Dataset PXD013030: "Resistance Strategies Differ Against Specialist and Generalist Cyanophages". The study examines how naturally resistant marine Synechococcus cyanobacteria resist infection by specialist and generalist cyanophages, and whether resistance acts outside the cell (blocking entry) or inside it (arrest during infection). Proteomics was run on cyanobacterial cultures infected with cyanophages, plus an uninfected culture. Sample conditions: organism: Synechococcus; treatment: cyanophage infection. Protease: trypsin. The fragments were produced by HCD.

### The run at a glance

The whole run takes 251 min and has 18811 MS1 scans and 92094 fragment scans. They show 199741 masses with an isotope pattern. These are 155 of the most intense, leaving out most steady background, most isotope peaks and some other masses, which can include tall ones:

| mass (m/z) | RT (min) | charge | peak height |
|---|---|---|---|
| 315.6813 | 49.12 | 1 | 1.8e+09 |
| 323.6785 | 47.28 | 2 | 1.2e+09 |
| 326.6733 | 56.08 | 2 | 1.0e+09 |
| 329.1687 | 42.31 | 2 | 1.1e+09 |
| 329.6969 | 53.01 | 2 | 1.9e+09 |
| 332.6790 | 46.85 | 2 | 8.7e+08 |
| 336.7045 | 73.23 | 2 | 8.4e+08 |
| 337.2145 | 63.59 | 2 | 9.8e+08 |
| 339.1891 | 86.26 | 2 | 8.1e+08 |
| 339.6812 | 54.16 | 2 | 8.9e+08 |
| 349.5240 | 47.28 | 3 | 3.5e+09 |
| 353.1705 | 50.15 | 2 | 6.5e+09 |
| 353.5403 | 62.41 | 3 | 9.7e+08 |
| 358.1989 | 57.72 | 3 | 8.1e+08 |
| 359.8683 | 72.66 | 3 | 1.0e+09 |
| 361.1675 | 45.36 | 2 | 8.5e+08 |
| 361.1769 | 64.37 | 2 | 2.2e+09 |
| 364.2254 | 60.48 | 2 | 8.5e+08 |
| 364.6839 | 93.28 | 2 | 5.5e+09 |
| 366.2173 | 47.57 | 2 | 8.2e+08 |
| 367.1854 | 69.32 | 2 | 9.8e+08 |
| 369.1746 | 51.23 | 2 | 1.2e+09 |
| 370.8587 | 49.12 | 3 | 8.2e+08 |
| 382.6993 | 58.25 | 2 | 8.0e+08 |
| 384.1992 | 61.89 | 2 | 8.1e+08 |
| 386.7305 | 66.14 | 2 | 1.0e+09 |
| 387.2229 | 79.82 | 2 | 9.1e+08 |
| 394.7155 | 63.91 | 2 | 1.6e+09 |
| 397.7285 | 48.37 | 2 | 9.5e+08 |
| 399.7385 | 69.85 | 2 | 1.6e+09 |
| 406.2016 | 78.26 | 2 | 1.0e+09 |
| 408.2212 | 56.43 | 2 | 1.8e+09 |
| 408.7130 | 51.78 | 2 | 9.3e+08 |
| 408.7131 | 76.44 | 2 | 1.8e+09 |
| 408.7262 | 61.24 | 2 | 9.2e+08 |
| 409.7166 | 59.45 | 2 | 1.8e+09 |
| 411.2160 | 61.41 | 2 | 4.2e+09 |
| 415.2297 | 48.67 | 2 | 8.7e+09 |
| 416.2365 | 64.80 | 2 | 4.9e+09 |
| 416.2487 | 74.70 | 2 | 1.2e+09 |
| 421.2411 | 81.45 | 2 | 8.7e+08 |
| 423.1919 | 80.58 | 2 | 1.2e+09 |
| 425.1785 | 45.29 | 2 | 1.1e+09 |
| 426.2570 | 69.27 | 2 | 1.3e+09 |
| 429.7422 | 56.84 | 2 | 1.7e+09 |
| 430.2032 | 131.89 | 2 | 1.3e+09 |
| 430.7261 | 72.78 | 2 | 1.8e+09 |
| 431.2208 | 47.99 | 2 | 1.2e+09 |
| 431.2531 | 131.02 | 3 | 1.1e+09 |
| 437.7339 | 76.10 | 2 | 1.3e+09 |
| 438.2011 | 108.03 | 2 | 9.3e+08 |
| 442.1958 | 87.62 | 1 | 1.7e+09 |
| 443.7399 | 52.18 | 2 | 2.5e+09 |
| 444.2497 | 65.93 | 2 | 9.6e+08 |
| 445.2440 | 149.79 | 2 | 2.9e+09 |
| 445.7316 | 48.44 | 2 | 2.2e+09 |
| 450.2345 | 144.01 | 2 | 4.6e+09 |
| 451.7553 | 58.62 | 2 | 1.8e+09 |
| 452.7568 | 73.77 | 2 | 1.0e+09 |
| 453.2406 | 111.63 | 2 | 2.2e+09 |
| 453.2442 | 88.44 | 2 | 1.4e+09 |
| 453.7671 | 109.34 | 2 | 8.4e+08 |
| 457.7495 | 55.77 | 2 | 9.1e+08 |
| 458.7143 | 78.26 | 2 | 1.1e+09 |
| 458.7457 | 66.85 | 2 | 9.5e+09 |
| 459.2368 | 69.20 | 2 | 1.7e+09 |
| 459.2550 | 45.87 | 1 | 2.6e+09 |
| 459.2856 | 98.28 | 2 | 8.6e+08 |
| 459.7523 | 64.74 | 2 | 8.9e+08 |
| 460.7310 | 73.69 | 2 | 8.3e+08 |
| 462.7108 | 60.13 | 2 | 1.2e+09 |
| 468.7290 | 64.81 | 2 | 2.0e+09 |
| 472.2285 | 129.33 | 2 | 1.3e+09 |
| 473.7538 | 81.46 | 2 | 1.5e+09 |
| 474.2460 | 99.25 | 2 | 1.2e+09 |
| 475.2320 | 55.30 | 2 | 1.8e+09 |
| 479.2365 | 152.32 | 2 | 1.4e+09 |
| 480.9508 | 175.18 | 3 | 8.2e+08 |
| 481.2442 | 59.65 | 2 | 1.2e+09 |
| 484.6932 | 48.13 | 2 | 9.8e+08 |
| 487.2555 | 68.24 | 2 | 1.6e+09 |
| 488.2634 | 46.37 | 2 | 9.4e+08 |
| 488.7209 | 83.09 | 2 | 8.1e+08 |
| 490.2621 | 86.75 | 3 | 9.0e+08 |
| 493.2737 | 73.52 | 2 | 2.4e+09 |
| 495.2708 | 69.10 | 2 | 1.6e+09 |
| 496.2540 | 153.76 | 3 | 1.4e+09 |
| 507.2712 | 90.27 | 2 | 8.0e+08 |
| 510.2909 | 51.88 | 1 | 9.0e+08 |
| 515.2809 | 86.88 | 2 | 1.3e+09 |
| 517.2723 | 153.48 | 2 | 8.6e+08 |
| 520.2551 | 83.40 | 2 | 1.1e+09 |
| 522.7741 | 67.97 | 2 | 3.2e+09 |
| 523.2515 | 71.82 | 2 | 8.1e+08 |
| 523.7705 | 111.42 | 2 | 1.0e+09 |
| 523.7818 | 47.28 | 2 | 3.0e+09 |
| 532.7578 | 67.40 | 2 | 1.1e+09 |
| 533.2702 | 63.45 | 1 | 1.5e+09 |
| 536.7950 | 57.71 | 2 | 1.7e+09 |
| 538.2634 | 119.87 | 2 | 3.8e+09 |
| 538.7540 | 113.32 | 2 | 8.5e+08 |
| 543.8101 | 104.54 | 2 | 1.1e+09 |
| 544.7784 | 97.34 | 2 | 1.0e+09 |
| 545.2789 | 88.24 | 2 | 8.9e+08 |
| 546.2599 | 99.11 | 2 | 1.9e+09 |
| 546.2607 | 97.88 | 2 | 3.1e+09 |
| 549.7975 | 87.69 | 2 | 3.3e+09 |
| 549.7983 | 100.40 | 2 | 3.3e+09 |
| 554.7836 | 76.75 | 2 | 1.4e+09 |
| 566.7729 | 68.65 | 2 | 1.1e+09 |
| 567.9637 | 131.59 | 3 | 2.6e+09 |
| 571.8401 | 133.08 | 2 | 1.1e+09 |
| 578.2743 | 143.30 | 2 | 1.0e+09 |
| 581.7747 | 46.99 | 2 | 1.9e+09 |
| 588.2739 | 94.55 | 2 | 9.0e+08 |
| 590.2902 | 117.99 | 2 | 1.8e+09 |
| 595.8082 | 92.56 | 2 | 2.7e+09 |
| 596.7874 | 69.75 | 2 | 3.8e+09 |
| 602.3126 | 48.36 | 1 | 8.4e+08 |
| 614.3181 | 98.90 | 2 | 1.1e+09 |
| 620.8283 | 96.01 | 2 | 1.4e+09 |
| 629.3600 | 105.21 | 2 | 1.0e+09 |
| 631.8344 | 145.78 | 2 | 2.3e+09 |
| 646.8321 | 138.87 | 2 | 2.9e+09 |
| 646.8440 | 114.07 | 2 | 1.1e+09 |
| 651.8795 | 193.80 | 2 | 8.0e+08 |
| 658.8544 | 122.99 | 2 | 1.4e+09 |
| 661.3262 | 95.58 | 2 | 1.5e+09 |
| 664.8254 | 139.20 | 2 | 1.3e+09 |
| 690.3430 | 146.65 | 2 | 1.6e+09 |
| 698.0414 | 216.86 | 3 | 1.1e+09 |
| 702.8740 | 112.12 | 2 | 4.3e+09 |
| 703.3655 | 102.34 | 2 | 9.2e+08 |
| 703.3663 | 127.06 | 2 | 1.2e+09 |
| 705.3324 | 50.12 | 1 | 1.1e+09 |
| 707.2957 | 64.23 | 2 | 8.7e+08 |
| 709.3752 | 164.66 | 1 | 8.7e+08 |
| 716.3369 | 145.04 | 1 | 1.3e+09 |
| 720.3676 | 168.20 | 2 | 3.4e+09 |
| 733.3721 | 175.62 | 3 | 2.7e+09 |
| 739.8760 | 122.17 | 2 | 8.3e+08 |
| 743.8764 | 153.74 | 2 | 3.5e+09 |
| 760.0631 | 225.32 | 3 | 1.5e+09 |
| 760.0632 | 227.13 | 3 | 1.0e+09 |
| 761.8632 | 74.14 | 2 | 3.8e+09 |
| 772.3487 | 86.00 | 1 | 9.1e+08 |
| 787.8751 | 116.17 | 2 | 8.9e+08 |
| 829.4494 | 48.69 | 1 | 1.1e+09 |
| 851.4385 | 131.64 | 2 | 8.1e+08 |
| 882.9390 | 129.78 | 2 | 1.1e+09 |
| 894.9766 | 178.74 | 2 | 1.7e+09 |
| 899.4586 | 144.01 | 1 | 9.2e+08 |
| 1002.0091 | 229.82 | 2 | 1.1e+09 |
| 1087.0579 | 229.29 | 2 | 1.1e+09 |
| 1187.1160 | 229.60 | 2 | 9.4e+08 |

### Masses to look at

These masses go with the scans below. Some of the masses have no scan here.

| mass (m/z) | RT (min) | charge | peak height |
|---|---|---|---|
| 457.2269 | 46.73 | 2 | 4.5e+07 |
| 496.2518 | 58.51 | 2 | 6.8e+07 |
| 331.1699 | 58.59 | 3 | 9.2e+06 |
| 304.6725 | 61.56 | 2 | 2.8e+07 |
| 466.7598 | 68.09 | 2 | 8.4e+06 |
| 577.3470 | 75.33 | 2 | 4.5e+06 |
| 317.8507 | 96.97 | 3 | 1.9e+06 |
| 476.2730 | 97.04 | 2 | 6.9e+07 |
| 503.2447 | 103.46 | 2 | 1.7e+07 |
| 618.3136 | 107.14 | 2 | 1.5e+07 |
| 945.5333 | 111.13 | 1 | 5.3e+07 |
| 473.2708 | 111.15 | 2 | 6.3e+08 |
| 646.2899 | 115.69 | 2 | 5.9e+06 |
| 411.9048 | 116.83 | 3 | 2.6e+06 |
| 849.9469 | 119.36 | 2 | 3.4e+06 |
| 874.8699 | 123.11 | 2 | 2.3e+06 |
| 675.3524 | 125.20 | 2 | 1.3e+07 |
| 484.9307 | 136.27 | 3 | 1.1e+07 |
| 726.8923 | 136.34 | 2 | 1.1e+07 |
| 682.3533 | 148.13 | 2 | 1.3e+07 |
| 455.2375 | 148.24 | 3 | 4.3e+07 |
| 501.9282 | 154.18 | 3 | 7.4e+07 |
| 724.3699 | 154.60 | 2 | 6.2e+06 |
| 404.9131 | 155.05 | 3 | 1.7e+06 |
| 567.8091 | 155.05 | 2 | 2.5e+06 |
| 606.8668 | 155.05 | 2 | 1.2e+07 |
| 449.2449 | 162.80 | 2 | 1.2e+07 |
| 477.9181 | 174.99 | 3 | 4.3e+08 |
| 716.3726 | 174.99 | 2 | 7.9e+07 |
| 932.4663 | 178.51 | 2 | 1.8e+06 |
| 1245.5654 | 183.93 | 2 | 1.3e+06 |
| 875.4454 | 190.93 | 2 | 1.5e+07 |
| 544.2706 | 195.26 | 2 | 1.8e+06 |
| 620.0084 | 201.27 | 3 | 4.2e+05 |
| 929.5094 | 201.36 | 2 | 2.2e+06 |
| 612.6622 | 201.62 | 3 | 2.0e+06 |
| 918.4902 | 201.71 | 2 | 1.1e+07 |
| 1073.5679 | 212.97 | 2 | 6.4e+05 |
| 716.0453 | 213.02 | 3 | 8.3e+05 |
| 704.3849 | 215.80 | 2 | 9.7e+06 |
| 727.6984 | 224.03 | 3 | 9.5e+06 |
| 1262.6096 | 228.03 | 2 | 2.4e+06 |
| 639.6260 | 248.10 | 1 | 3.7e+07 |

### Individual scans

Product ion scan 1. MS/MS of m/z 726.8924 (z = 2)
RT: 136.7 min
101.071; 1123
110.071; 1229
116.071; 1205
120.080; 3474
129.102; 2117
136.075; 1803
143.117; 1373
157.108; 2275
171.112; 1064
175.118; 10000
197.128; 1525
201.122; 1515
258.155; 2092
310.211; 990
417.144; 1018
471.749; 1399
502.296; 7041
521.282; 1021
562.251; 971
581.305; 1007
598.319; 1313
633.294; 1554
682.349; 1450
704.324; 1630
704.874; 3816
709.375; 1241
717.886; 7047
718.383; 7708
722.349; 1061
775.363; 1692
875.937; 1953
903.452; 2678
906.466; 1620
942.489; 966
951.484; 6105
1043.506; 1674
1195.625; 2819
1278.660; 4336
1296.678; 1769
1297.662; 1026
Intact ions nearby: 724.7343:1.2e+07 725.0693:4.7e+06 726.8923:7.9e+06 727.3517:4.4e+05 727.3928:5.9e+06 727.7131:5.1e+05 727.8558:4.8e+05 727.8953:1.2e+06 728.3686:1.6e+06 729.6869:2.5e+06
Match: RTPPELAADIVDR [85%]
Peak annotations:
  157.108 y1-H2O
  175.118 y1
  258.155 b2
  502.296 y4
  581.305 b5
  598.319 y11^2
  717.886 precursor-H2O^2
  718.383 precursor-NH3^2
  951.484 b9
  1195.625 y11
  1278.660 b12
  1296.678 y12

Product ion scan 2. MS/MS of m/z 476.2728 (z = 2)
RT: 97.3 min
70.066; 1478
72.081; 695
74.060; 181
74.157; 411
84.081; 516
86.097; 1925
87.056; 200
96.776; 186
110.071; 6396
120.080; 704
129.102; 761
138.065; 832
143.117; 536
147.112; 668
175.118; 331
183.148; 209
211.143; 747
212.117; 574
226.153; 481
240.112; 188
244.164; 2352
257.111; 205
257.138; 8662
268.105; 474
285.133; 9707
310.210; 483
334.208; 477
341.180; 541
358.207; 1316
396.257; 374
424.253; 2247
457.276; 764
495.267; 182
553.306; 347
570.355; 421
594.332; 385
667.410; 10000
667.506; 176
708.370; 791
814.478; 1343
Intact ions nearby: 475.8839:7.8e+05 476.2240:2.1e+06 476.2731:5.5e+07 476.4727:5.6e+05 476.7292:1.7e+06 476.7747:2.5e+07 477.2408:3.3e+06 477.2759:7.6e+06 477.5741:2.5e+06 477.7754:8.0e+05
Match: HFPLVNPK [99%]
Peak annotations:
  70.066 imm. P
  72.081 imm. V
  84.081 imm. K-NH3
  86.097 imm. L/I
  87.056 imm. N
  110.071 imm. H
  120.080 imm. F
  129.102 y1-H2O
  147.112 y1
  183.148 internal PL-CO
  211.143 internal PL
  226.153 y2-H2O
  244.164 y2
  257.138 a2
  285.133 b2
  310.210 internal PLV
  334.208 y6^2
  341.180 y3-NH3
  358.207 y3
  424.253 internal PLVN
  457.276 y4
  495.267 b4
  570.355 y5
  594.332 b5
  667.410 y6
  814.478 y7

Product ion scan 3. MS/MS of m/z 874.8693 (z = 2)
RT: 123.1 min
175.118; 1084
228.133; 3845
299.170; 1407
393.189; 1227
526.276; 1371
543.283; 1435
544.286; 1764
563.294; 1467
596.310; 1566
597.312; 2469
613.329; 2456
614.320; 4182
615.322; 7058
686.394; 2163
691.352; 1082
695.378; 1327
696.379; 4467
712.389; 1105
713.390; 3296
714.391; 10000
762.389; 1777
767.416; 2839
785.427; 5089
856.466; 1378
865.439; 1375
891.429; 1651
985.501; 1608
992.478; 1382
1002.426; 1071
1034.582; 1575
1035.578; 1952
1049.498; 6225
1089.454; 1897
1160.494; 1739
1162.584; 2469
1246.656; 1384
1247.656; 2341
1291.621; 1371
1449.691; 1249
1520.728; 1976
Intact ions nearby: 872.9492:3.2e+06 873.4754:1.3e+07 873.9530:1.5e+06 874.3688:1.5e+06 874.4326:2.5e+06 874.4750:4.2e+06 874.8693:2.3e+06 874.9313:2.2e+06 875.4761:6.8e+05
Match: GDGMGGLASSGGSM[+15.9949]FSSAR picked at isotope +1 [60%]
Peak annotations:
  175.118 y1
  1002.426 y10
  1089.454 y11
  1160.494 y12

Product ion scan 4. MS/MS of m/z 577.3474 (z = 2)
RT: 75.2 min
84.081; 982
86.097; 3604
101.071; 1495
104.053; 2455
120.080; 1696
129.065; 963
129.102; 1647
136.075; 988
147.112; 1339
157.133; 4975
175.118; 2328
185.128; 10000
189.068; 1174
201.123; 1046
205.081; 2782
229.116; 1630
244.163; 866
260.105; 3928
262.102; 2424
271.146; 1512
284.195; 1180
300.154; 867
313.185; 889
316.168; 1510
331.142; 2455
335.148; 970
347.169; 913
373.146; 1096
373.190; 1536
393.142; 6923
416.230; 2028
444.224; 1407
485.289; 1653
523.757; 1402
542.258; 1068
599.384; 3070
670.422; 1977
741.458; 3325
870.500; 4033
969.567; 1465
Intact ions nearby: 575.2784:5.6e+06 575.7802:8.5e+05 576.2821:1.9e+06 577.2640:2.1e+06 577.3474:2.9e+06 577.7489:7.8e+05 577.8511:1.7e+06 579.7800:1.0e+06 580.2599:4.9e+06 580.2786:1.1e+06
Match: ALVEAAPK[+57.0215]AVK [70%]
Peak annotations:
  84.081 imm. K-NH3
  86.097 imm. L/I
  129.102 y1-H2O
  147.112 y1
  157.133 a2
  185.128 b2
  201.123 internal VE-CO
  229.116 internal VE
  284.195 b3
  300.154 internal VEA
  485.289 y9^2
  599.384 y5
  670.422 y6
  741.458 y7
  870.500 y8
  969.567 y9

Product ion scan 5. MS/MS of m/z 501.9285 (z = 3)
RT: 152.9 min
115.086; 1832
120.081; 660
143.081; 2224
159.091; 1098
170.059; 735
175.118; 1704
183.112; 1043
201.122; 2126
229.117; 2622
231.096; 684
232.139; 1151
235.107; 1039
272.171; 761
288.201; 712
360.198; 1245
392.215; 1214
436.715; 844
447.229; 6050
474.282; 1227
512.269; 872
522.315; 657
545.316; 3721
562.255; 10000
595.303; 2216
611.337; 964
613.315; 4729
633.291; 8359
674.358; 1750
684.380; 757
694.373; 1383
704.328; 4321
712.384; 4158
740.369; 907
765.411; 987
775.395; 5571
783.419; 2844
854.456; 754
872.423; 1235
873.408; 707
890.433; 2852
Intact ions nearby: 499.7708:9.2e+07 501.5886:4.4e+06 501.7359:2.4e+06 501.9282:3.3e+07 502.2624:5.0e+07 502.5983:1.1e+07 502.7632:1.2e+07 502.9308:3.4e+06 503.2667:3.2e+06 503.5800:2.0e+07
Match: WFATGTSMVLHPR picked at isotope +1 [35%]; MATSPIEVQVGASGR picked at isotope +1 [15%]
More than one sequence is compatible with the scan.
Peak annotations under the best match:
  120.081 imm. F
  159.091 imm. W
  175.118 y1
  272.171 y2
  522.315 y4

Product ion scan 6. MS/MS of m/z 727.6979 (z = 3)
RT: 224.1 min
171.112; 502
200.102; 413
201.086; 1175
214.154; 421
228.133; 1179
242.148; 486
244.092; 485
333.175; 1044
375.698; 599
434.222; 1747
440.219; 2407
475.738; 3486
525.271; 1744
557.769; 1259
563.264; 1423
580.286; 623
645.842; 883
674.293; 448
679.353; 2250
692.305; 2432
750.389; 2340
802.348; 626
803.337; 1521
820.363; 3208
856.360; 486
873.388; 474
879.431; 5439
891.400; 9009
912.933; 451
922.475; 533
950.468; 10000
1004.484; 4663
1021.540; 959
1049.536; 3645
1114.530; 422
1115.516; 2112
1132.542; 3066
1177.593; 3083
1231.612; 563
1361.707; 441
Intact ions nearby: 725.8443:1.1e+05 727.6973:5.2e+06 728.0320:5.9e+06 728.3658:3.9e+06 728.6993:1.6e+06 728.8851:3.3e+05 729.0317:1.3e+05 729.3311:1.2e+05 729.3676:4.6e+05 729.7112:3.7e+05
Match: RFEFVAEAVQLAQEETGEK [99%]
Peak annotations:
  171.112 internal VA
  200.102 internal AQ
  201.086 internal AE
  214.154 internal QL-CO
  228.133 internal VQ
  242.148 internal QL
  333.175 y3
  375.698 b6^2
  434.222 y4
  440.219 b7^2
  475.738 b8^2
  525.271 b9^2
  557.769 y10-H2O^2
  563.264 y5
  580.286 b4
  645.842 b11^2
  674.293 y6-H2O
  679.353 b5
  692.305 y6
  750.389 b6
  802.348 y7-H2O
  803.337 y7-NH3
  820.363 y7
  873.388 y8-H2O
  879.431 b7
  891.400 y8
  922.475 a8
  950.468 b8
  1004.484 y9
  1021.540 a9
  1049.536 b9
  1114.530 y10-H2O
  1115.516 y10-NH3
  1132.542 y10
  1177.593 b10
  1231.612 y11
  1361.707 b12

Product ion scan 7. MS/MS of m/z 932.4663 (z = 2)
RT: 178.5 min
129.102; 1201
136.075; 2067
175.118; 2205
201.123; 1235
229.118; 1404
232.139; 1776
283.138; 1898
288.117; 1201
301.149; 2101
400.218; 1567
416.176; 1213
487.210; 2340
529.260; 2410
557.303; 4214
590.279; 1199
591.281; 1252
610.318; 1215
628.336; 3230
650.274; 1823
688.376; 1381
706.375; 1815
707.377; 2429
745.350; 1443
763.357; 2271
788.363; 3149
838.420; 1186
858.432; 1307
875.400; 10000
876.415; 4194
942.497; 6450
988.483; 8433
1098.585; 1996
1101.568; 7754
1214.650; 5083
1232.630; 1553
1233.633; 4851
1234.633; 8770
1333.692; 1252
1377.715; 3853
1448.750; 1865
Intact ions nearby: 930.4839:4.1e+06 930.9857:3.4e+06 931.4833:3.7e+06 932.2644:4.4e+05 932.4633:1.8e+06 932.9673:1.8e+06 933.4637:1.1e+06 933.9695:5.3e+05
Match: TGEQAYLLLSC[+57.0215]APVEGR [99%]
Peak annotations:
  136.075 imm. Y
  175.118 y1
  201.123 internal LS
  229.118 internal VE
  232.139 y2
  288.117 b3
  416.176 b4
  487.210 b5
  557.303 y5
  628.336 y6
  650.274 b6
  745.350 b7-H2O
  763.357 b7
  788.363 y7
  858.432 b8-H2O
  875.400 y8
  988.483 y9
  1101.568 y10
  1214.650 y11
  1377.715 y12
  1448.750 y13

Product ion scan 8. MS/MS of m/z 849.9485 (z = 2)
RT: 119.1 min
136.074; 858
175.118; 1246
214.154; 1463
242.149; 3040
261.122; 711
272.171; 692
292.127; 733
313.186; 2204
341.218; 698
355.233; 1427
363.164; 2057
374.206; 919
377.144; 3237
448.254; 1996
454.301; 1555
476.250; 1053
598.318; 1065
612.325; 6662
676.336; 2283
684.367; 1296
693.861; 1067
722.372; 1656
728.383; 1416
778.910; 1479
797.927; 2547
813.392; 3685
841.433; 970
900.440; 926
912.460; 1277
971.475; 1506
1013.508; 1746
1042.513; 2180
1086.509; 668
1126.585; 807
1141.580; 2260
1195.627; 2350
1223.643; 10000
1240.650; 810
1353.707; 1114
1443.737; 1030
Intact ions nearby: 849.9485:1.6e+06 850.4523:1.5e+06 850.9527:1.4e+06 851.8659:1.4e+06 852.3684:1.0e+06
Match: AAIGYPLTVHGTGGQTR [99%]
Peak annotations:
  136.074 imm. Y
  175.118 y1
  242.149 internal AIG
  261.122 internal YP
  313.186 b4
  374.206 internal YPL
  448.254 a5
  476.250 b5
  612.325 y12^2
  676.336 y7
  693.861 y13^2
  722.372 y14^2
  778.910 y15^2
  813.392 y8
  841.433 precursor-NH3^2
  912.460 y9
  1013.508 y10
  1126.585 y11
  1223.643 y12
  1443.737 y14

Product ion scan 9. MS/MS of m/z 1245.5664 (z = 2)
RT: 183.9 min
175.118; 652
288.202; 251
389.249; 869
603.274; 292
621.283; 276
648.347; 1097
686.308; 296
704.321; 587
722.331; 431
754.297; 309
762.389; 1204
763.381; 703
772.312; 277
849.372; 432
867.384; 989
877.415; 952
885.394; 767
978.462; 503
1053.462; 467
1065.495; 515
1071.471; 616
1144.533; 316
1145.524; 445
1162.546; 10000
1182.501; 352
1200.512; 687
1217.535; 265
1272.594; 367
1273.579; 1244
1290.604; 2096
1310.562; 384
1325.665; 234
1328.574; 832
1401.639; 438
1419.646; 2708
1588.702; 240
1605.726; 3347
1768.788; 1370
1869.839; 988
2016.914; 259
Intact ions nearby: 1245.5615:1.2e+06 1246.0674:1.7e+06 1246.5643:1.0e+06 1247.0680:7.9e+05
Match: LADSSFTYWEQPSTN[+0.9840]NC[+57.0215]VTIR [80%]; LADSSFTYWEQPSTNN[+0.9840]C[+57.0215]VTIR [20%]
The fragments leave the site open.
Peak annotations under the best match:
  175.118 y1
  288.202 y2
  389.249 y3
  603.274 b6-H2O
  621.283 b6
  648.347 y5
  704.321 b7-H2O
  722.331 b7
  762.389 y6
  867.384 b8-H2O
  877.415 y7
  885.394 b8
  978.462 y8
  1053.462 b9-H2O
  1065.495 y9
  1071.471 b9
  1144.533 y10-H2O
  1145.524 y10-NH3
  1162.546 y10
  1182.501 b10-H2O
  1200.512 b10
  1272.594 y11-H2O
  1273.579 y11-NH3
  1290.604 y11
  1310.562 b11-H2O
  1328.574 b11
  1401.639 y12-H2O
  1419.646 y12
  1588.702 y13-NH3
  1605.726 y13
  1768.788 y14
  1869.839 y15
  2016.914 y16

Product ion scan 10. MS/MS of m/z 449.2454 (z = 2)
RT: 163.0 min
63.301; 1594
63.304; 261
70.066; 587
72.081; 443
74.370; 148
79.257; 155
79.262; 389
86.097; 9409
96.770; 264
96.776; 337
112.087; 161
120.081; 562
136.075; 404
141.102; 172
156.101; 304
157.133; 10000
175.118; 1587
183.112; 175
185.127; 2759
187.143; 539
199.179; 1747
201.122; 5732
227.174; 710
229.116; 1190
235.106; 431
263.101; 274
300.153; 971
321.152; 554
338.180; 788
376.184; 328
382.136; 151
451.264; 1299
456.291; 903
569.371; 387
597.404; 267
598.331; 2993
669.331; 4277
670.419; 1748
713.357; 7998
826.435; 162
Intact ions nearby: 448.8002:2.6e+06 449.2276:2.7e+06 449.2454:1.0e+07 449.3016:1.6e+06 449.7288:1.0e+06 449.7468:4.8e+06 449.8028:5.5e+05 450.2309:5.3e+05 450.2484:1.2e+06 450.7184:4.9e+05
Match: ALDFLYR [99%]
Peak annotations:
  86.097 imm. L/I
  112.087 imm. R-NH3
  120.081 imm. F
  136.075 imm. Y
  157.133 a2
  175.118 y1
  185.127 b2
  201.122 internal LD-CO
  229.116 internal LD
  235.106 internal DF-CO
  263.101 internal DF
  300.153 b3
  321.152 y2-NH3
  338.180 y2
  376.184 internal LDF
  451.264 y3
  598.331 y4
  713.357 y5
  826.435 y6

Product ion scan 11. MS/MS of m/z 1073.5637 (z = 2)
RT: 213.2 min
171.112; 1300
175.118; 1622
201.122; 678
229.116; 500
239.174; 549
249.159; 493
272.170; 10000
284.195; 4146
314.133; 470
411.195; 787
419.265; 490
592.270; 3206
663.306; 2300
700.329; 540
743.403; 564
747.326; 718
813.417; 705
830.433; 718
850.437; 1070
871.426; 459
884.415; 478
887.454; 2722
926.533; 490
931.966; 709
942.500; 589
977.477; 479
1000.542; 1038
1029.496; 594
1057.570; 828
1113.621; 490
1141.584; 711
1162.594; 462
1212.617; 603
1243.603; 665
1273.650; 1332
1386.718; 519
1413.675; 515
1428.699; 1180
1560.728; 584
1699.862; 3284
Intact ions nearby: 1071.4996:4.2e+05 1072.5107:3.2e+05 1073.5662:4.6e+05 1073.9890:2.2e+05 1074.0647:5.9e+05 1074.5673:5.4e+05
Match: GILYPDTIC[+57.0215]LIGSGTVVDPR [99%]
Peak annotations:
  171.112 b2
  175.118 y1
  201.122 internal TV
  272.170 y2
  284.195 b3
  314.133 internal PDT
  700.329 internal PDTIC[+57.0215]L
  743.403 y7
  830.433 y8
  850.437 y16^2
  887.454 y9
  931.966 y17^2
  1000.542 y10
  1113.621 y11
  1273.650 y12
  1699.862 y16

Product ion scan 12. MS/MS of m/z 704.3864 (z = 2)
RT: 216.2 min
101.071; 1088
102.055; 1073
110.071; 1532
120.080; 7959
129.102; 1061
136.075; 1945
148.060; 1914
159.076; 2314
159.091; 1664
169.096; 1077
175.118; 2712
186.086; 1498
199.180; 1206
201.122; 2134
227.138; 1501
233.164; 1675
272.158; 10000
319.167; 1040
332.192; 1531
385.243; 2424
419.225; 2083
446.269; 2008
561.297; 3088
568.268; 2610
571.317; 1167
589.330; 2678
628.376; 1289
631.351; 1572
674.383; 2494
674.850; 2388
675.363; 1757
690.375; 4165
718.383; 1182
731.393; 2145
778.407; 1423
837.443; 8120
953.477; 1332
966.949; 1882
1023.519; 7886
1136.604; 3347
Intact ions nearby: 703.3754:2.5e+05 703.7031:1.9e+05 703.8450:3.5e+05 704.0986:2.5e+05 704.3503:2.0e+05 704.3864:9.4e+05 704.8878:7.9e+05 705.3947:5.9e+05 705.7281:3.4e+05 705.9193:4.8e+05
Match: SAILWFTGLSGAGK [99%]
Peak annotations:
  120.080 imm. F
  129.102 y1-H2O
  159.076 b2
  159.091 imm. W
  186.086 internal GAG
  201.122 internal LS
  272.158 b3
  332.192 y4
  385.243 b4
  419.225 y5
  571.317 b5
  589.330 y7
  690.375 y8
  718.383 b6
  837.443 y9
  1023.519 y10
  1136.604 y11

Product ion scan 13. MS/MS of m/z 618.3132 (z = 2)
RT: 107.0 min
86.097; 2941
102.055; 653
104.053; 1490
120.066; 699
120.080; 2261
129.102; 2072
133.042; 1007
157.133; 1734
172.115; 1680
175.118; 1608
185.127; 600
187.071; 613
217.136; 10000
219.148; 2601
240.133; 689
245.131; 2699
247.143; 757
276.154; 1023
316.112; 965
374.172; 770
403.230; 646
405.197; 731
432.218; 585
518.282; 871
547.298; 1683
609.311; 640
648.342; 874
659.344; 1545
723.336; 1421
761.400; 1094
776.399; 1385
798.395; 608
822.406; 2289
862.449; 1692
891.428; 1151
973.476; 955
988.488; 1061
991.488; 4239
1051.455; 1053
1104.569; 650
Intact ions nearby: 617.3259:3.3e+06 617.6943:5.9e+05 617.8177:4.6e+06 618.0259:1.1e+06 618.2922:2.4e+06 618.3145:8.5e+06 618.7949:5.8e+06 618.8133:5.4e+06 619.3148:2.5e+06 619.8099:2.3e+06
Match: MIETSGVIEKE [99%]
Peak annotations:
  86.097 imm. L/I
  102.055 imm. E
  104.053 imm. M
  217.136 a2
  245.131 b2
  276.154 y2
  374.172 b3
  405.197 y3
  518.282 y4
  609.311 precursor-H2O^2
  761.400 y7
  862.449 y8
  973.476 y9-H2O
  991.488 y9
  1104.569 y10

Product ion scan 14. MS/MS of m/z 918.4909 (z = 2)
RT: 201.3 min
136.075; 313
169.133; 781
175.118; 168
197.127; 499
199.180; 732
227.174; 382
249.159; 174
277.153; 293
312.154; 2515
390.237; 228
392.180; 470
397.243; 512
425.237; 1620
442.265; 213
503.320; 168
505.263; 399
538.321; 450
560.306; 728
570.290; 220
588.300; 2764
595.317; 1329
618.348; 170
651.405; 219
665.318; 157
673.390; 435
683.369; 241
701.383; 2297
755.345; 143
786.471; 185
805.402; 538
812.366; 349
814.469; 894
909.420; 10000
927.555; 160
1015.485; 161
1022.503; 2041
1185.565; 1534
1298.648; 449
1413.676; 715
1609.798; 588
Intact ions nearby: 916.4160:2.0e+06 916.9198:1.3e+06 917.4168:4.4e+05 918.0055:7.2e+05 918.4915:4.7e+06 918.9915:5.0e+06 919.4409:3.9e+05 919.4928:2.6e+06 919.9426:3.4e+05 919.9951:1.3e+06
Match: LIPVDLYLPGC[+57.0215]PPRPE [99%]
Peak annotations:
  136.075 imm. Y
  169.133 internal PV-CO
  197.127 internal PV
  199.180 a2
  227.174 b2
  249.159 internal LY-CO
  277.153 internal LY
  312.154 internal PVD
  390.237 internal LYL
  392.180 internal DLY
  425.237 internal IPVD
  505.263 internal DLYL
  538.321 b5
  588.300 internal PVDLY
  595.317 y5
  651.405 b6
  665.318 internal PGC[+57.0215]PPR
  701.383 internal PVDLYL
  755.345 y6
  786.471 a7
  805.402 y14^2
  812.366 y7
  814.469 b7
  909.420 y8
  927.555 b8
  1022.503 y9
  1185.565 y10
  1298.648 y11
  1413.676 y12
  1609.798 y14

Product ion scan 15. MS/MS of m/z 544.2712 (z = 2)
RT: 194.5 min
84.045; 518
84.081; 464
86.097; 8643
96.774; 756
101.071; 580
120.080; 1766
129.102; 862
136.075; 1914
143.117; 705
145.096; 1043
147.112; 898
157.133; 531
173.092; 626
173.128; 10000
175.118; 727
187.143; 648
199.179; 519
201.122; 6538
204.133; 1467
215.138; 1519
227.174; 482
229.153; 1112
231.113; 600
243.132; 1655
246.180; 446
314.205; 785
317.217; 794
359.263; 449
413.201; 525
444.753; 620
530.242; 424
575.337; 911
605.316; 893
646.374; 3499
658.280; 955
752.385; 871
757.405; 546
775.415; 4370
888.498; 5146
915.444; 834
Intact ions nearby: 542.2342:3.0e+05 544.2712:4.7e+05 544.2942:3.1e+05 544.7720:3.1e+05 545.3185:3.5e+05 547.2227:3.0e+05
Match: TAYFFWPR [75%]
Peak annotations:
  120.080 imm. F
  136.075 imm. Y
  145.096 a2
  173.092 b2
  175.118 y1
  605.316 y4
  752.385 y5
  915.444 y6

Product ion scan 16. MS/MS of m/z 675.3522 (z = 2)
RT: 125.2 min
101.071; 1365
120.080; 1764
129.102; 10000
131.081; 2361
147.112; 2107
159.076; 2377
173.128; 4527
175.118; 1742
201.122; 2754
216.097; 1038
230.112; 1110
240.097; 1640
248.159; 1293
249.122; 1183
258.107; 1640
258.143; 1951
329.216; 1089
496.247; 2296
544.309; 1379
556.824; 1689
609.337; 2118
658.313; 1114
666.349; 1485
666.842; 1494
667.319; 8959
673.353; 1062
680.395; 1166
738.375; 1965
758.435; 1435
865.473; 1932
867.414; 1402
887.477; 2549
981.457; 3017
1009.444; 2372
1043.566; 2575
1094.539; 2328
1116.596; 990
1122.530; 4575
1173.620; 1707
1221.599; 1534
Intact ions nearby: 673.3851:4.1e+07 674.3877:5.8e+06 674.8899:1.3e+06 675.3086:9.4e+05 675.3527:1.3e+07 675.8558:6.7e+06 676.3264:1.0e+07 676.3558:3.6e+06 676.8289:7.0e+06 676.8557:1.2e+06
Match: KVLSDESEAMLK [85%]
Peak annotations:
  129.102 y1-H2O
  147.112 y1
  666.349 precursor-H2O^2
  666.842 precursor-NH3^2
  1009.444 y9
  1122.530 y10
  1221.599 y11

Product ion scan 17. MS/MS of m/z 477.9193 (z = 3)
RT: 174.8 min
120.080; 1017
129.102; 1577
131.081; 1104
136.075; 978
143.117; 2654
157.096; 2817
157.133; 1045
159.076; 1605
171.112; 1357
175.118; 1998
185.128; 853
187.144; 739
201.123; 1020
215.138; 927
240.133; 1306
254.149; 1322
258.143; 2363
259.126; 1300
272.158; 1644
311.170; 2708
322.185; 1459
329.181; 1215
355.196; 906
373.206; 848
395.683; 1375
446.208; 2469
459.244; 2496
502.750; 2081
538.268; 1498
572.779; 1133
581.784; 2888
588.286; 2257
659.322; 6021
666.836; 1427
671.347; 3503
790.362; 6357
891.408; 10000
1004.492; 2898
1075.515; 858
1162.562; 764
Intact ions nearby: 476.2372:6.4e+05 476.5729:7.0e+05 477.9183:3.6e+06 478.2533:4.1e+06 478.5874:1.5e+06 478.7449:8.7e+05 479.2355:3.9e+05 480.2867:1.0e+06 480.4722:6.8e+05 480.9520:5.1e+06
Match: VGLSALTMAEHFR [99%]
Peak annotations:
  120.080 imm. F
  129.102 a2
  131.081 internal SA-CO
  143.117 internal GL-CO
  157.096 b2
  157.133 internal AL-CO
  159.076 internal SA
  171.112 internal GL
  175.118 y1
  185.128 internal AL
  187.144 internal LT-CO
  201.123 internal LS
  215.138 internal LT
  240.133 internal GLS-H2O
  254.149 internal LSA-H2O
  258.143 internal GLS
  272.158 internal LSA
  322.185 y2
  329.181 internal GLSA
  373.206 internal SALT
  395.683 y6^2
  446.208 y7^2
  459.244 y3
  502.750 y8^2
  538.268 y9^2
  572.779 y10-H2O^2
  581.784 y10^2
  588.286 y4
  659.322 y5
  666.836 y12^2
  790.362 y6
  891.408 y7
  1004.492 y8
  1162.562 y10

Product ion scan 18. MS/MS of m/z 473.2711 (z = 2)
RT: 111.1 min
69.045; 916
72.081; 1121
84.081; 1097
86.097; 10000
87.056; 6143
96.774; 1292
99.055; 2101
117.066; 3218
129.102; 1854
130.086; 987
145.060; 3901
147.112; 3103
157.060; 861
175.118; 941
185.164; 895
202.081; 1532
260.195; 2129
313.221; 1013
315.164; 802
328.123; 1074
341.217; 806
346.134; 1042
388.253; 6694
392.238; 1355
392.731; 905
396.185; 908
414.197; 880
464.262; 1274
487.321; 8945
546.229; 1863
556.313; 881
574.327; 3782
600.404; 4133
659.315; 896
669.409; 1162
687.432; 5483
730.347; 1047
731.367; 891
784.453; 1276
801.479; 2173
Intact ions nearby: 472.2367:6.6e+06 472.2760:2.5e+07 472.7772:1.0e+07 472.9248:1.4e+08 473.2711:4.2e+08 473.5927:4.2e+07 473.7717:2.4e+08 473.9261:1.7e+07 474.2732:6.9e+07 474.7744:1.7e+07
Match: GSNSLVGALK [99%]
Peak annotations:
  72.081 imm. V
  84.081 imm. K-NH3
  86.097 imm. L/I
  87.056 imm. N
  117.066 a2
  129.102 y1-H2O
  130.086 y1-NH3
  145.060 b2
  147.112 y1
  202.081 internal SN
  260.195 y2
  313.221 y3-H2O
  315.164 internal NSL
  328.123 b4-H2O
  341.217 internal LVGA
  346.134 b4
  388.253 y4
  392.238 y8-H2O^2
  392.731 y8-NH3^2
  464.262 precursor-H2O^2
  487.321 y5
  600.404 y6
  687.432 y7
  784.453 y8-NH3
  801.479 y8
Further peaks fit a co-eluting peptide: KEQC[+57.0215]LALGTQLR [z=3] - y1 175.118, b4 546.229, y5 574.327, b5 659.315, b6 730.347

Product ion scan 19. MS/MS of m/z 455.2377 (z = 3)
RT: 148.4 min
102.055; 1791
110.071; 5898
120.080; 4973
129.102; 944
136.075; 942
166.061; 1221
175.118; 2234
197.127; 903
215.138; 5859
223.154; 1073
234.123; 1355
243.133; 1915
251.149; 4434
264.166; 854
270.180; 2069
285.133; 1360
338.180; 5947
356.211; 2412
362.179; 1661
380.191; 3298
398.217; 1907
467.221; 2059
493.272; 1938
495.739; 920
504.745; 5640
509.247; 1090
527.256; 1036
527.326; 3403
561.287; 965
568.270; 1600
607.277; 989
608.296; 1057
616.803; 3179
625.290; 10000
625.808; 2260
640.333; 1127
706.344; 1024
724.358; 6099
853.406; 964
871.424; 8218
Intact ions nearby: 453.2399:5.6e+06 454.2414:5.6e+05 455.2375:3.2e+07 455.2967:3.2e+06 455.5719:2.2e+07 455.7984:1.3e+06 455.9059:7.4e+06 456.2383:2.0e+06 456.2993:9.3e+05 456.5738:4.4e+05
Match: LELHFIGSEYR [99%]
Peak annotations:
  102.055 imm. E
  110.071 imm. H
  120.080 imm. F
  136.075 imm. Y
  175.118 y1
  215.138 a2
  223.154 internal LH-CO
  243.133 b2
  251.149 internal LH
  285.133 internal HF
  338.180 y2
  362.179 internal ELH-H2O
  380.191 internal ELH
  398.217 internal LHF
  467.221 y3
  493.272 b4
  495.739 y8-H2O^2
  504.745 y8^2
  527.256 internal ELHF
  561.287 y9^2
  616.803 y10-H2O^2
  625.808 y10^2
  706.344 y6-H2O
  724.358 y6
  853.406 y7-H2O
  871.424 y7

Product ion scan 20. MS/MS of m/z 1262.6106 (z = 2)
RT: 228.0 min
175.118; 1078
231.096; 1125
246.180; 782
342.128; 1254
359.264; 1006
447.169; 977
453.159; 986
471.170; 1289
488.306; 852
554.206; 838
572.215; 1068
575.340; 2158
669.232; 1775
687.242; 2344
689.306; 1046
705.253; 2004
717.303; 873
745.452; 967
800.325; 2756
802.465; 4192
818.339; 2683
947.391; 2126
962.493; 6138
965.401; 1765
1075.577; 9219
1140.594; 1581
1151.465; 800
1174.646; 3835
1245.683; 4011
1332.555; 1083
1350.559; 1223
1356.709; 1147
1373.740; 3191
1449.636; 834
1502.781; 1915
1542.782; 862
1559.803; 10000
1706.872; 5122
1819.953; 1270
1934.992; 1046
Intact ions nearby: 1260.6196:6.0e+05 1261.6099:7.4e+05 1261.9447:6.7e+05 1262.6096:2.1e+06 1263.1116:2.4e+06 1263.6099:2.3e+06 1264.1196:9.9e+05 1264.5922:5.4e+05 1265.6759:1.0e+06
Match: EETETDLFGEQAVLC[+57.0215]GGLSELVK [99%]
Peak annotations:
  231.096 a2
  246.180 y2
  342.128 b3-H2O
  359.264 y3
  447.169 internal TETD
  471.170 b4-H2O
  488.306 y4
  572.215 b5-H2O
  575.340 y5
  687.242 b6-H2O
  705.253 b6
  800.325 b7-H2O
  802.465 y8
  818.339 b7
  947.391 b8-H2O
  962.493 y9
  965.401 b8
  1075.577 y10
  1151.465 b10
  1174.646 y11
  1245.683 y12
  1332.555 b12-H2O
  1350.559 b12
  1356.709 y13-NH3
  1373.740 y13
  1449.636 b13
  1502.781 y14
  1542.782 y15-NH3
  1559.803 y15
  1706.872 y16
  1819.953 y17
  1934.992 y18

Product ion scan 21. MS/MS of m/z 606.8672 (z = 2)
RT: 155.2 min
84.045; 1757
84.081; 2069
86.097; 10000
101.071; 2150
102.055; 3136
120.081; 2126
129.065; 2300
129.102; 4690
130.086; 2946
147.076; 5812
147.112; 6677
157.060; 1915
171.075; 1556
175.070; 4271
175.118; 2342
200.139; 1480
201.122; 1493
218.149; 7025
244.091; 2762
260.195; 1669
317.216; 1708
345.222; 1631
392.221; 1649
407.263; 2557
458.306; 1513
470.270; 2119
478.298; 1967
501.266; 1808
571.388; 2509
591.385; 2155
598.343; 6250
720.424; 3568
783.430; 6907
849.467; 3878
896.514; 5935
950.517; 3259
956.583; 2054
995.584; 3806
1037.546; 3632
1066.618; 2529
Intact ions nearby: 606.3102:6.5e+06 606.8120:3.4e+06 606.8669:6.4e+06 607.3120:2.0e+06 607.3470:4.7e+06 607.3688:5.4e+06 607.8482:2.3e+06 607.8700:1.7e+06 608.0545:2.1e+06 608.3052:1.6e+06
Match: RVVDLAEIVAK [99%]
Peak annotations:
  84.045 imm. E-H2O
  84.081 imm. K-NH3
  86.097 imm. L/I
  102.055 imm. E
  129.102 y1-H2O
  130.086 y1-NH3
  147.112 y1
  200.139 y2-H2O
  201.122 y2-NH3
  218.149 y2
  317.216 y3
  392.221 b7^2
  470.270 b4
  783.430 b7
  896.514 b8
  995.584 b9
  1066.618 b10

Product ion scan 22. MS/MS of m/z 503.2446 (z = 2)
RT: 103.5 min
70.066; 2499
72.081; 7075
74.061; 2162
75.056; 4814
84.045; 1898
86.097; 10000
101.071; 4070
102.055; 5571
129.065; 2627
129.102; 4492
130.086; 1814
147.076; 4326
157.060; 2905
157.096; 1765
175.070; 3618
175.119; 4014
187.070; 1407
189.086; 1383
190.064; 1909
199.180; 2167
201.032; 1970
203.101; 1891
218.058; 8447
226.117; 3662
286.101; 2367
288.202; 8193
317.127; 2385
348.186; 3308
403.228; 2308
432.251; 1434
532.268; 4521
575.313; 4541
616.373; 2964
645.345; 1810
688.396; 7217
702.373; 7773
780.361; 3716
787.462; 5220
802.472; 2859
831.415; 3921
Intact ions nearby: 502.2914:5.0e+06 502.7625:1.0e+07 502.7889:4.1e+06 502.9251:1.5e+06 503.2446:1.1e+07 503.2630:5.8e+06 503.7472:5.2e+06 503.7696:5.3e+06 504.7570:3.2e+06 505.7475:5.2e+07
Match: SSEGLEDLR [99%]
Peak annotations:
  84.045 imm. E-H2O
  86.097 imm. L/I
  102.055 imm. E
  147.076 a2
  157.060 b2-H2O
  175.070 b2
  175.119 y1
  286.101 b3-H2O
  288.202 y2
  403.228 y3
  532.268 y4
  645.345 y5
  702.373 y6
  831.415 y7

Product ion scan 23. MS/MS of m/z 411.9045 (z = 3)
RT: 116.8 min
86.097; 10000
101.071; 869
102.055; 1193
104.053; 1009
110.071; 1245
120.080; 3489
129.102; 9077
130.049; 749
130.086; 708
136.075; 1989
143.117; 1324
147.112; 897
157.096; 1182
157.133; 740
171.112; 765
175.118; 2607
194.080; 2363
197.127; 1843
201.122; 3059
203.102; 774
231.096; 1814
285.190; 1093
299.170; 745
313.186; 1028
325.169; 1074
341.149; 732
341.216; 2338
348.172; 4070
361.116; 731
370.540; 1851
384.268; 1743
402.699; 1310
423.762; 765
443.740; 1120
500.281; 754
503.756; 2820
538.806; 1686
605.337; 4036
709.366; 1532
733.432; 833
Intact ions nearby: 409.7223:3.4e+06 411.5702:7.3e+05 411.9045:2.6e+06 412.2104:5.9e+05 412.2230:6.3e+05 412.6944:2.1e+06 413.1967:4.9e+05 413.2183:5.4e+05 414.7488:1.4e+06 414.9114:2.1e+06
Match: unidentified

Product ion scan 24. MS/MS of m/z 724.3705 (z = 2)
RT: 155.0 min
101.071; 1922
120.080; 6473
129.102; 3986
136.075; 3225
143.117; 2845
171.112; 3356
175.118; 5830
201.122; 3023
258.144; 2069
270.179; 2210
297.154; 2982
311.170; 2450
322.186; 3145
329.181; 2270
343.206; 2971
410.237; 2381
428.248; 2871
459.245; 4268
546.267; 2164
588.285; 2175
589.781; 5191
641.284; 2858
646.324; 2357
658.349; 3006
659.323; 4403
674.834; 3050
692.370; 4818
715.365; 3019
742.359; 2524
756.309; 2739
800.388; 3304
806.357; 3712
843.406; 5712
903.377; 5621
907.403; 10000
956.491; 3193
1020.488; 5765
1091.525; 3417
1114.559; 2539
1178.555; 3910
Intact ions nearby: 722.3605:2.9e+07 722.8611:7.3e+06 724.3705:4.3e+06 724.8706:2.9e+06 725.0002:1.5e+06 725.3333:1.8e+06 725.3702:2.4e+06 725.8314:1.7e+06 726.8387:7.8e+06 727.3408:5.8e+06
Relative to scan 17, the neutral mass is about 15.99 Da heavier. The peaks in common include that scan's y1, y2, y3, y4 and y5. Shifted by that mass, divided by the ion's charge: scan 17's y6 to 806.357, y7 to 907.403, y8 to 1020.488, y9^2 to 546.267, y10 to 1178.555.
Match: VGLSALTM[+15.9949]AEHFR [99%]
Peak annotations:
  120.080 imm. F
  129.102 a2
  143.117 internal GL-CO
  171.112 internal GL
  175.118 y1
  201.122 internal LS
  258.144 internal GLS
  270.179 b3
  322.186 y2
  329.181 internal GLSA
  410.237 b5-H2O
  428.248 b5
  459.245 y3
  546.267 y9^2
  588.285 y4
  589.781 y10^2
  646.324 y11^2
  659.323 y5
  674.834 y12^2
  692.370 precursor-CH4SO^2
  715.365 precursor-H2O^2
  742.359 y6-CH4SO
  806.357 y6
  843.406 y7-CH4SO
  907.403 y7
  956.491 y8-CH4SO
  1020.488 y8
  1091.525 y9
  1114.559 y10-CH4SO
  1178.555 y10

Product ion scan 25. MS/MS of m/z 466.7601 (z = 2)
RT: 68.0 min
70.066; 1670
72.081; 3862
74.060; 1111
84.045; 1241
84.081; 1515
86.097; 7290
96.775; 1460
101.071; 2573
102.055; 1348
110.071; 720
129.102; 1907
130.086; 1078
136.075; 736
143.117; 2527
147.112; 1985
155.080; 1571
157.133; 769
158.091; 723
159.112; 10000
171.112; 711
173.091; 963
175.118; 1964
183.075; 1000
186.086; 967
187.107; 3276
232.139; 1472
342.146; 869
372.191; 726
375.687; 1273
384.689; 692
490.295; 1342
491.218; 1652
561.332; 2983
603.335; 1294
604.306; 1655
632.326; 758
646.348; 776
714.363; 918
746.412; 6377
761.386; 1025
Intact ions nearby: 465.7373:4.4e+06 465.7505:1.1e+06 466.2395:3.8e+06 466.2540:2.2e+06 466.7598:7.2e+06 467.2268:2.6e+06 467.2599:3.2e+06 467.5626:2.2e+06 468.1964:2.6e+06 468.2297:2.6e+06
Match: SVGQATLTR [98%]
Peak annotations:
  72.081 imm. V
  74.060 imm. T
  84.045 imm. Q-NH3
  86.097 imm. L/I
  101.071 imm. Q
  155.080 internal AT-H2O
  158.091 y1-NH3
  159.112 a2
  173.091 internal AT
  175.118 y1
  186.086 internal GQ
  187.107 b2
  490.295 y4
  561.332 y5
  746.412 y7

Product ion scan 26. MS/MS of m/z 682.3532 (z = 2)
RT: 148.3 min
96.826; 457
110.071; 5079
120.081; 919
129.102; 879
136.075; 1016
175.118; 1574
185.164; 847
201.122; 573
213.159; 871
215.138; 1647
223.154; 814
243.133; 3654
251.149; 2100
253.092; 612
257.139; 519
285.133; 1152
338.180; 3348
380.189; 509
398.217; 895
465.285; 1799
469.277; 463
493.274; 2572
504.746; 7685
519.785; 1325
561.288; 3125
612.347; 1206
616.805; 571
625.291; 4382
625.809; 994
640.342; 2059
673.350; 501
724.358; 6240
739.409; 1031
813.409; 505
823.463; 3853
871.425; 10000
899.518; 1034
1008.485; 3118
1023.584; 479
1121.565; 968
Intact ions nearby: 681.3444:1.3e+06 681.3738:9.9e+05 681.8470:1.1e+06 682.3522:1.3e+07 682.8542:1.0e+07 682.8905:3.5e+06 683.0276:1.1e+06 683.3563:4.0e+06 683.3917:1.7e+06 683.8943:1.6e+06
Same neutral mass as scan 19, at another charge and at about the same time. Recurring here: scan 19's b4, y1, y2, y6, y7, y8^2, y9^2 and y10^2.
Match: LELHFIGSEYR [99%]
Peak annotations:
  110.071 imm. H
  120.081 imm. F
  136.075 imm. Y
  175.118 y1
  215.138 a2
  223.154 internal LH-CO
  243.133 b2
  251.149 internal LH
  257.139 internal HF-CO
  285.133 internal HF
  338.180 y2
  380.189 internal ELH
  398.217 internal LHF
  493.274 b4
  504.746 y8^2
  561.288 y9^2
  612.347 a5
  616.805 y10-H2O^2
  625.809 y10^2
  640.342 b5
  673.350 precursor-H2O^2
  724.358 y6
  871.425 y7
  1008.485 y8
  1121.565 y9

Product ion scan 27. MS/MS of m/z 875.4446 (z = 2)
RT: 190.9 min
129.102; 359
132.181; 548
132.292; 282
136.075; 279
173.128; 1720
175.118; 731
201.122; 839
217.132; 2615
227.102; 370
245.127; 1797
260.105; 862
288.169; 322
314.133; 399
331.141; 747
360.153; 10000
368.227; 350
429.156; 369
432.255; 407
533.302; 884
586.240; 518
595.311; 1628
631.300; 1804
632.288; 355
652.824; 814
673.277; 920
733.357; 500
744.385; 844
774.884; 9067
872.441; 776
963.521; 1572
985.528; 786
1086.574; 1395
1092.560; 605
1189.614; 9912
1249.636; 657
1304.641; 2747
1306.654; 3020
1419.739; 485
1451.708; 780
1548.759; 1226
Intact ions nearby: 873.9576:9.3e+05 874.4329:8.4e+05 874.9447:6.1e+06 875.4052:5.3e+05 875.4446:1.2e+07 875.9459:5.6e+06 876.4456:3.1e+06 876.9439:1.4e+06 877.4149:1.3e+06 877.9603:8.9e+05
Match: GMAALGYTLQLPTEER [99%]
Peak annotations:
  136.075 imm. Y
  175.118 y1
  260.105 b3
  331.141 b4
  631.300 y5
  744.385 y6
  872.441 y7
  985.528 y8
  1086.574 y9
  1249.636 y10
  1306.654 y11
  1419.739 y12

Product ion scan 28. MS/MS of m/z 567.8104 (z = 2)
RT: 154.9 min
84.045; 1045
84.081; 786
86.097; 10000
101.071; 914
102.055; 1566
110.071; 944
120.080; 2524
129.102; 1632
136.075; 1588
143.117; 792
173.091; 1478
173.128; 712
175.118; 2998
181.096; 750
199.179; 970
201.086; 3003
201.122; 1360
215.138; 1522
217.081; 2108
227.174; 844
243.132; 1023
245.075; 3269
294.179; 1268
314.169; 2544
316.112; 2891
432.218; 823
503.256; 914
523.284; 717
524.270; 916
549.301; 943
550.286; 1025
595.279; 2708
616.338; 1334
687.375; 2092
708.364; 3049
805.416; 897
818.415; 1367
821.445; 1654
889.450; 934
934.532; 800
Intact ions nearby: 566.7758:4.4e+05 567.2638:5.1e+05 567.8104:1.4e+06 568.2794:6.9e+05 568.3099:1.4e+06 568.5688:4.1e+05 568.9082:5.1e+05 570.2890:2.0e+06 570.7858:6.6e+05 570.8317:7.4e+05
Match: AELLLYAADR [99%]
Peak annotations:
  84.045 imm. E-H2O
  86.097 imm. L/I
  102.055 imm. E
  136.075 imm. Y
  173.091 a2
  175.118 y1
  199.179 internal LL-CO
  201.086 b2
  215.138 internal EL-CO
  227.174 internal LL
  243.132 internal EL
  314.169 b3
  432.218 y4
  523.284 y9-H2O^2
  595.279 y5
  708.364 y6
  821.445 y7
  934.532 y8

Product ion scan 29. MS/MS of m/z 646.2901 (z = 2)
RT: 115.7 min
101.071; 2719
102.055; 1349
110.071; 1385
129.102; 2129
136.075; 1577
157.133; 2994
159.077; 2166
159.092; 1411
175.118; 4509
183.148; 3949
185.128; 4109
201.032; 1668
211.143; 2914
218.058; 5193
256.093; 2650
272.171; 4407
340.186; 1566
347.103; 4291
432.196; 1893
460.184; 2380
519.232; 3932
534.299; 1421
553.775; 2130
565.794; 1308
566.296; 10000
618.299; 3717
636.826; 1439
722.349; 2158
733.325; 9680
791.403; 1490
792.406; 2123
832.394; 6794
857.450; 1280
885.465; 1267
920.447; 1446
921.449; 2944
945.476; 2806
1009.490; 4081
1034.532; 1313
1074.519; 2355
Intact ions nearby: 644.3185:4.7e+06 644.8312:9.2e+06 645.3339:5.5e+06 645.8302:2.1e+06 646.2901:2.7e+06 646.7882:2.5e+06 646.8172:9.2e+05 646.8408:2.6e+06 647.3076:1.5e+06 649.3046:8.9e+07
Match: GC[+57.0215]ELVDVSC[+57.0215]PR [99%]
Peak annotations:
  102.055 imm. E
  175.118 y1
  218.058 b2
  272.171 y2
  347.103 b3
  432.196 y3
  460.184 b4
  519.232 y4
  618.299 y5
  733.325 y6
  832.394 y7
  945.476 y8
  1074.519 y9

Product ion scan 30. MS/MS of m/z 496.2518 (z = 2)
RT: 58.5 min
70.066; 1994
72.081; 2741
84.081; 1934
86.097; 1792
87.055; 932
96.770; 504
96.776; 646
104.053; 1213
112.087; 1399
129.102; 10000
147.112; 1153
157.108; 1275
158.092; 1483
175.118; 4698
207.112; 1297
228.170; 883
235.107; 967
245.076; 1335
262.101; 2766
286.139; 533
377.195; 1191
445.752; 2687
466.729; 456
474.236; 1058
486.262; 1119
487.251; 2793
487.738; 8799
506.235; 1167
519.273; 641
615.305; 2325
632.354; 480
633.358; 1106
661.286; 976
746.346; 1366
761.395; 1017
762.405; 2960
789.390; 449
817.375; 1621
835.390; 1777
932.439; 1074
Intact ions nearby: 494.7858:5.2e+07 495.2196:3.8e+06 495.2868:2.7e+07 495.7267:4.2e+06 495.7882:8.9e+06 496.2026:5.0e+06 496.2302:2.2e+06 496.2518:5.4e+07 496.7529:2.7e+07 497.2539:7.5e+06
Match: RTVEEMAR [99%]
Peak annotations:
  72.081 imm. V
  104.053 imm. M
  112.087 imm. R-NH3
  157.108 y1-H2O
  158.092 y1-NH3
  175.118 y1
  377.195 y3
  486.262 b4
  487.251 precursor-H2O^2
  487.738 precursor-NH3^2
  506.235 y4
  615.305 b5
  746.346 b6
  789.390 a7
  817.375 b7
  835.390 y7

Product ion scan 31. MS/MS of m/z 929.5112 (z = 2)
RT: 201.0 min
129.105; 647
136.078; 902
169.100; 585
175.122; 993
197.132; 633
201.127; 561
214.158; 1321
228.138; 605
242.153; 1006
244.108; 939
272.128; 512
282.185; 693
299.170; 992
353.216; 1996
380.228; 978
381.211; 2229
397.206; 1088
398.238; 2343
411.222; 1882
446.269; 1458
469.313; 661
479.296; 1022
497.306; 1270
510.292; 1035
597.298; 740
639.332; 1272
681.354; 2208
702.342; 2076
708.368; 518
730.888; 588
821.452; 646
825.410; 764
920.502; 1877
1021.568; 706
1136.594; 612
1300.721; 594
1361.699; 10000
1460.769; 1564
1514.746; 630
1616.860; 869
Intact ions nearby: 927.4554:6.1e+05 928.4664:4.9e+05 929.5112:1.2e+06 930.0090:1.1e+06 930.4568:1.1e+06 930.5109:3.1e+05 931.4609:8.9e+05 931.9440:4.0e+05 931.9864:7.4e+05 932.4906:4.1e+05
Match: QIGVVPQDSLLFDGTIR [90%]
Peak annotations:
  175.122 y1
  299.170 b3
  353.216 internal GVVP
  380.228 b4-H2O
  381.211 b4-NH3
  398.238 b4
  446.269 y4
  469.313 a5
  479.296 b5-H2O
  497.306 b5
  681.354 y12^2
  708.368 y6
  730.888 y13^2
  821.452 y7
  920.502 precursor-H2O^2
  1021.568 y9
  1136.594 y10
  1361.699 y12
  1460.769 y13
  1616.860 y15

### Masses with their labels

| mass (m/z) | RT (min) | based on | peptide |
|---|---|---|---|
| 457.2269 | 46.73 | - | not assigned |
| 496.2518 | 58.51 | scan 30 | RTVEEMAR |
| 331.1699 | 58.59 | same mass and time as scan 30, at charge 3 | RTVEEMAR |
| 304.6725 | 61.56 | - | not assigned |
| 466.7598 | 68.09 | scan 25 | SVGQATLTR |
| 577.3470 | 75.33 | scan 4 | ALVEAAPK[+57.0215]AVK (uncertain) |
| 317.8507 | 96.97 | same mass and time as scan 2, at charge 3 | HFPLVNPK |
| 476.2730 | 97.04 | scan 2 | HFPLVNPK |
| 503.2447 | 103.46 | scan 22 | SSEGLEDLR |
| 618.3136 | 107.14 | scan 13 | MIETSGVIEKE |
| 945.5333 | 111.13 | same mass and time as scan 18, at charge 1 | GSNSLVGALK |
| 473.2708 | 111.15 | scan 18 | GSNSLVGALK |
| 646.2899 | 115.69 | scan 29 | GC[+57.0215]ELVDVSC[+57.0215]PR |
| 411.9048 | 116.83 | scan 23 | not assigned |
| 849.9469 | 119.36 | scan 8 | AAIGYPLTVHGTGGQTR |
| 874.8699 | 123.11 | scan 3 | GDGMGGLASSGGSM[+15.9949]FSSAR picked at isotope +1 (uncertain) |
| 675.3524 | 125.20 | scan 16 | KVLSDESEAMLK |
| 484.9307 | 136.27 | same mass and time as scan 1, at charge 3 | RTPPELAADIVDR |
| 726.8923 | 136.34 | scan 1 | RTPPELAADIVDR |
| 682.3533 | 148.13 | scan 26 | LELHFIGSEYR |
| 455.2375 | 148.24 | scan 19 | LELHFIGSEYR |
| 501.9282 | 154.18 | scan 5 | WFATGTSMVLHPR picked at isotope +1 (only a guess) |
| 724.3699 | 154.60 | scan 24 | VGLSALTM[+15.9949]AEHFR |
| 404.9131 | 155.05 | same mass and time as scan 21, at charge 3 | RVVDLAEIVAK |
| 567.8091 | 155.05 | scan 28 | AELLLYAADR |
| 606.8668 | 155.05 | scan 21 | RVVDLAEIVAK |
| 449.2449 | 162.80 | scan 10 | ALDFLYR |
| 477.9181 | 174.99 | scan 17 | VGLSALTMAEHFR |
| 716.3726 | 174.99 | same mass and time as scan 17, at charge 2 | VGLSALTMAEHFR |
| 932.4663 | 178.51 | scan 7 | TGEQAYLLLSC[+57.0215]APVEGR |
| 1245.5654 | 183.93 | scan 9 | LADSSFTYWEQPSTN[+0.9840]NC[+57.0215]VTIR (site uncertain) |
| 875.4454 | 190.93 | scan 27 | GMAALGYTLQLPTEER |
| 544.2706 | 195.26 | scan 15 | TAYFFWPR (uncertain) |
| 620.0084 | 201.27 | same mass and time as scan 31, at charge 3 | QIGVVPQDSLLFDGTIR |
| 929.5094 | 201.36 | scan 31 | QIGVVPQDSLLFDGTIR |
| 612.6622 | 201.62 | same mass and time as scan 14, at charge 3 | LIPVDLYLPGC[+57.0215]PPRPE |
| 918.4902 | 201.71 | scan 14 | LIPVDLYLPGC[+57.0215]PPRPE |
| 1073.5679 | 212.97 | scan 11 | GILYPDTIC[+57.0215]LIGSGTVVDPR |
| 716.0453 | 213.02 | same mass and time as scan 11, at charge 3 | GILYPDTIC[+57.0215]LIGSGTVVDPR |
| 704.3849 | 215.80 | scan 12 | SAILWFTGLSGAGK |
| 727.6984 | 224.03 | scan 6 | RFEFVAEAVQLAQEETGEK |
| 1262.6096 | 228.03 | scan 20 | EETETDLFGEQAVLC[+57.0215]GGLSELVK |
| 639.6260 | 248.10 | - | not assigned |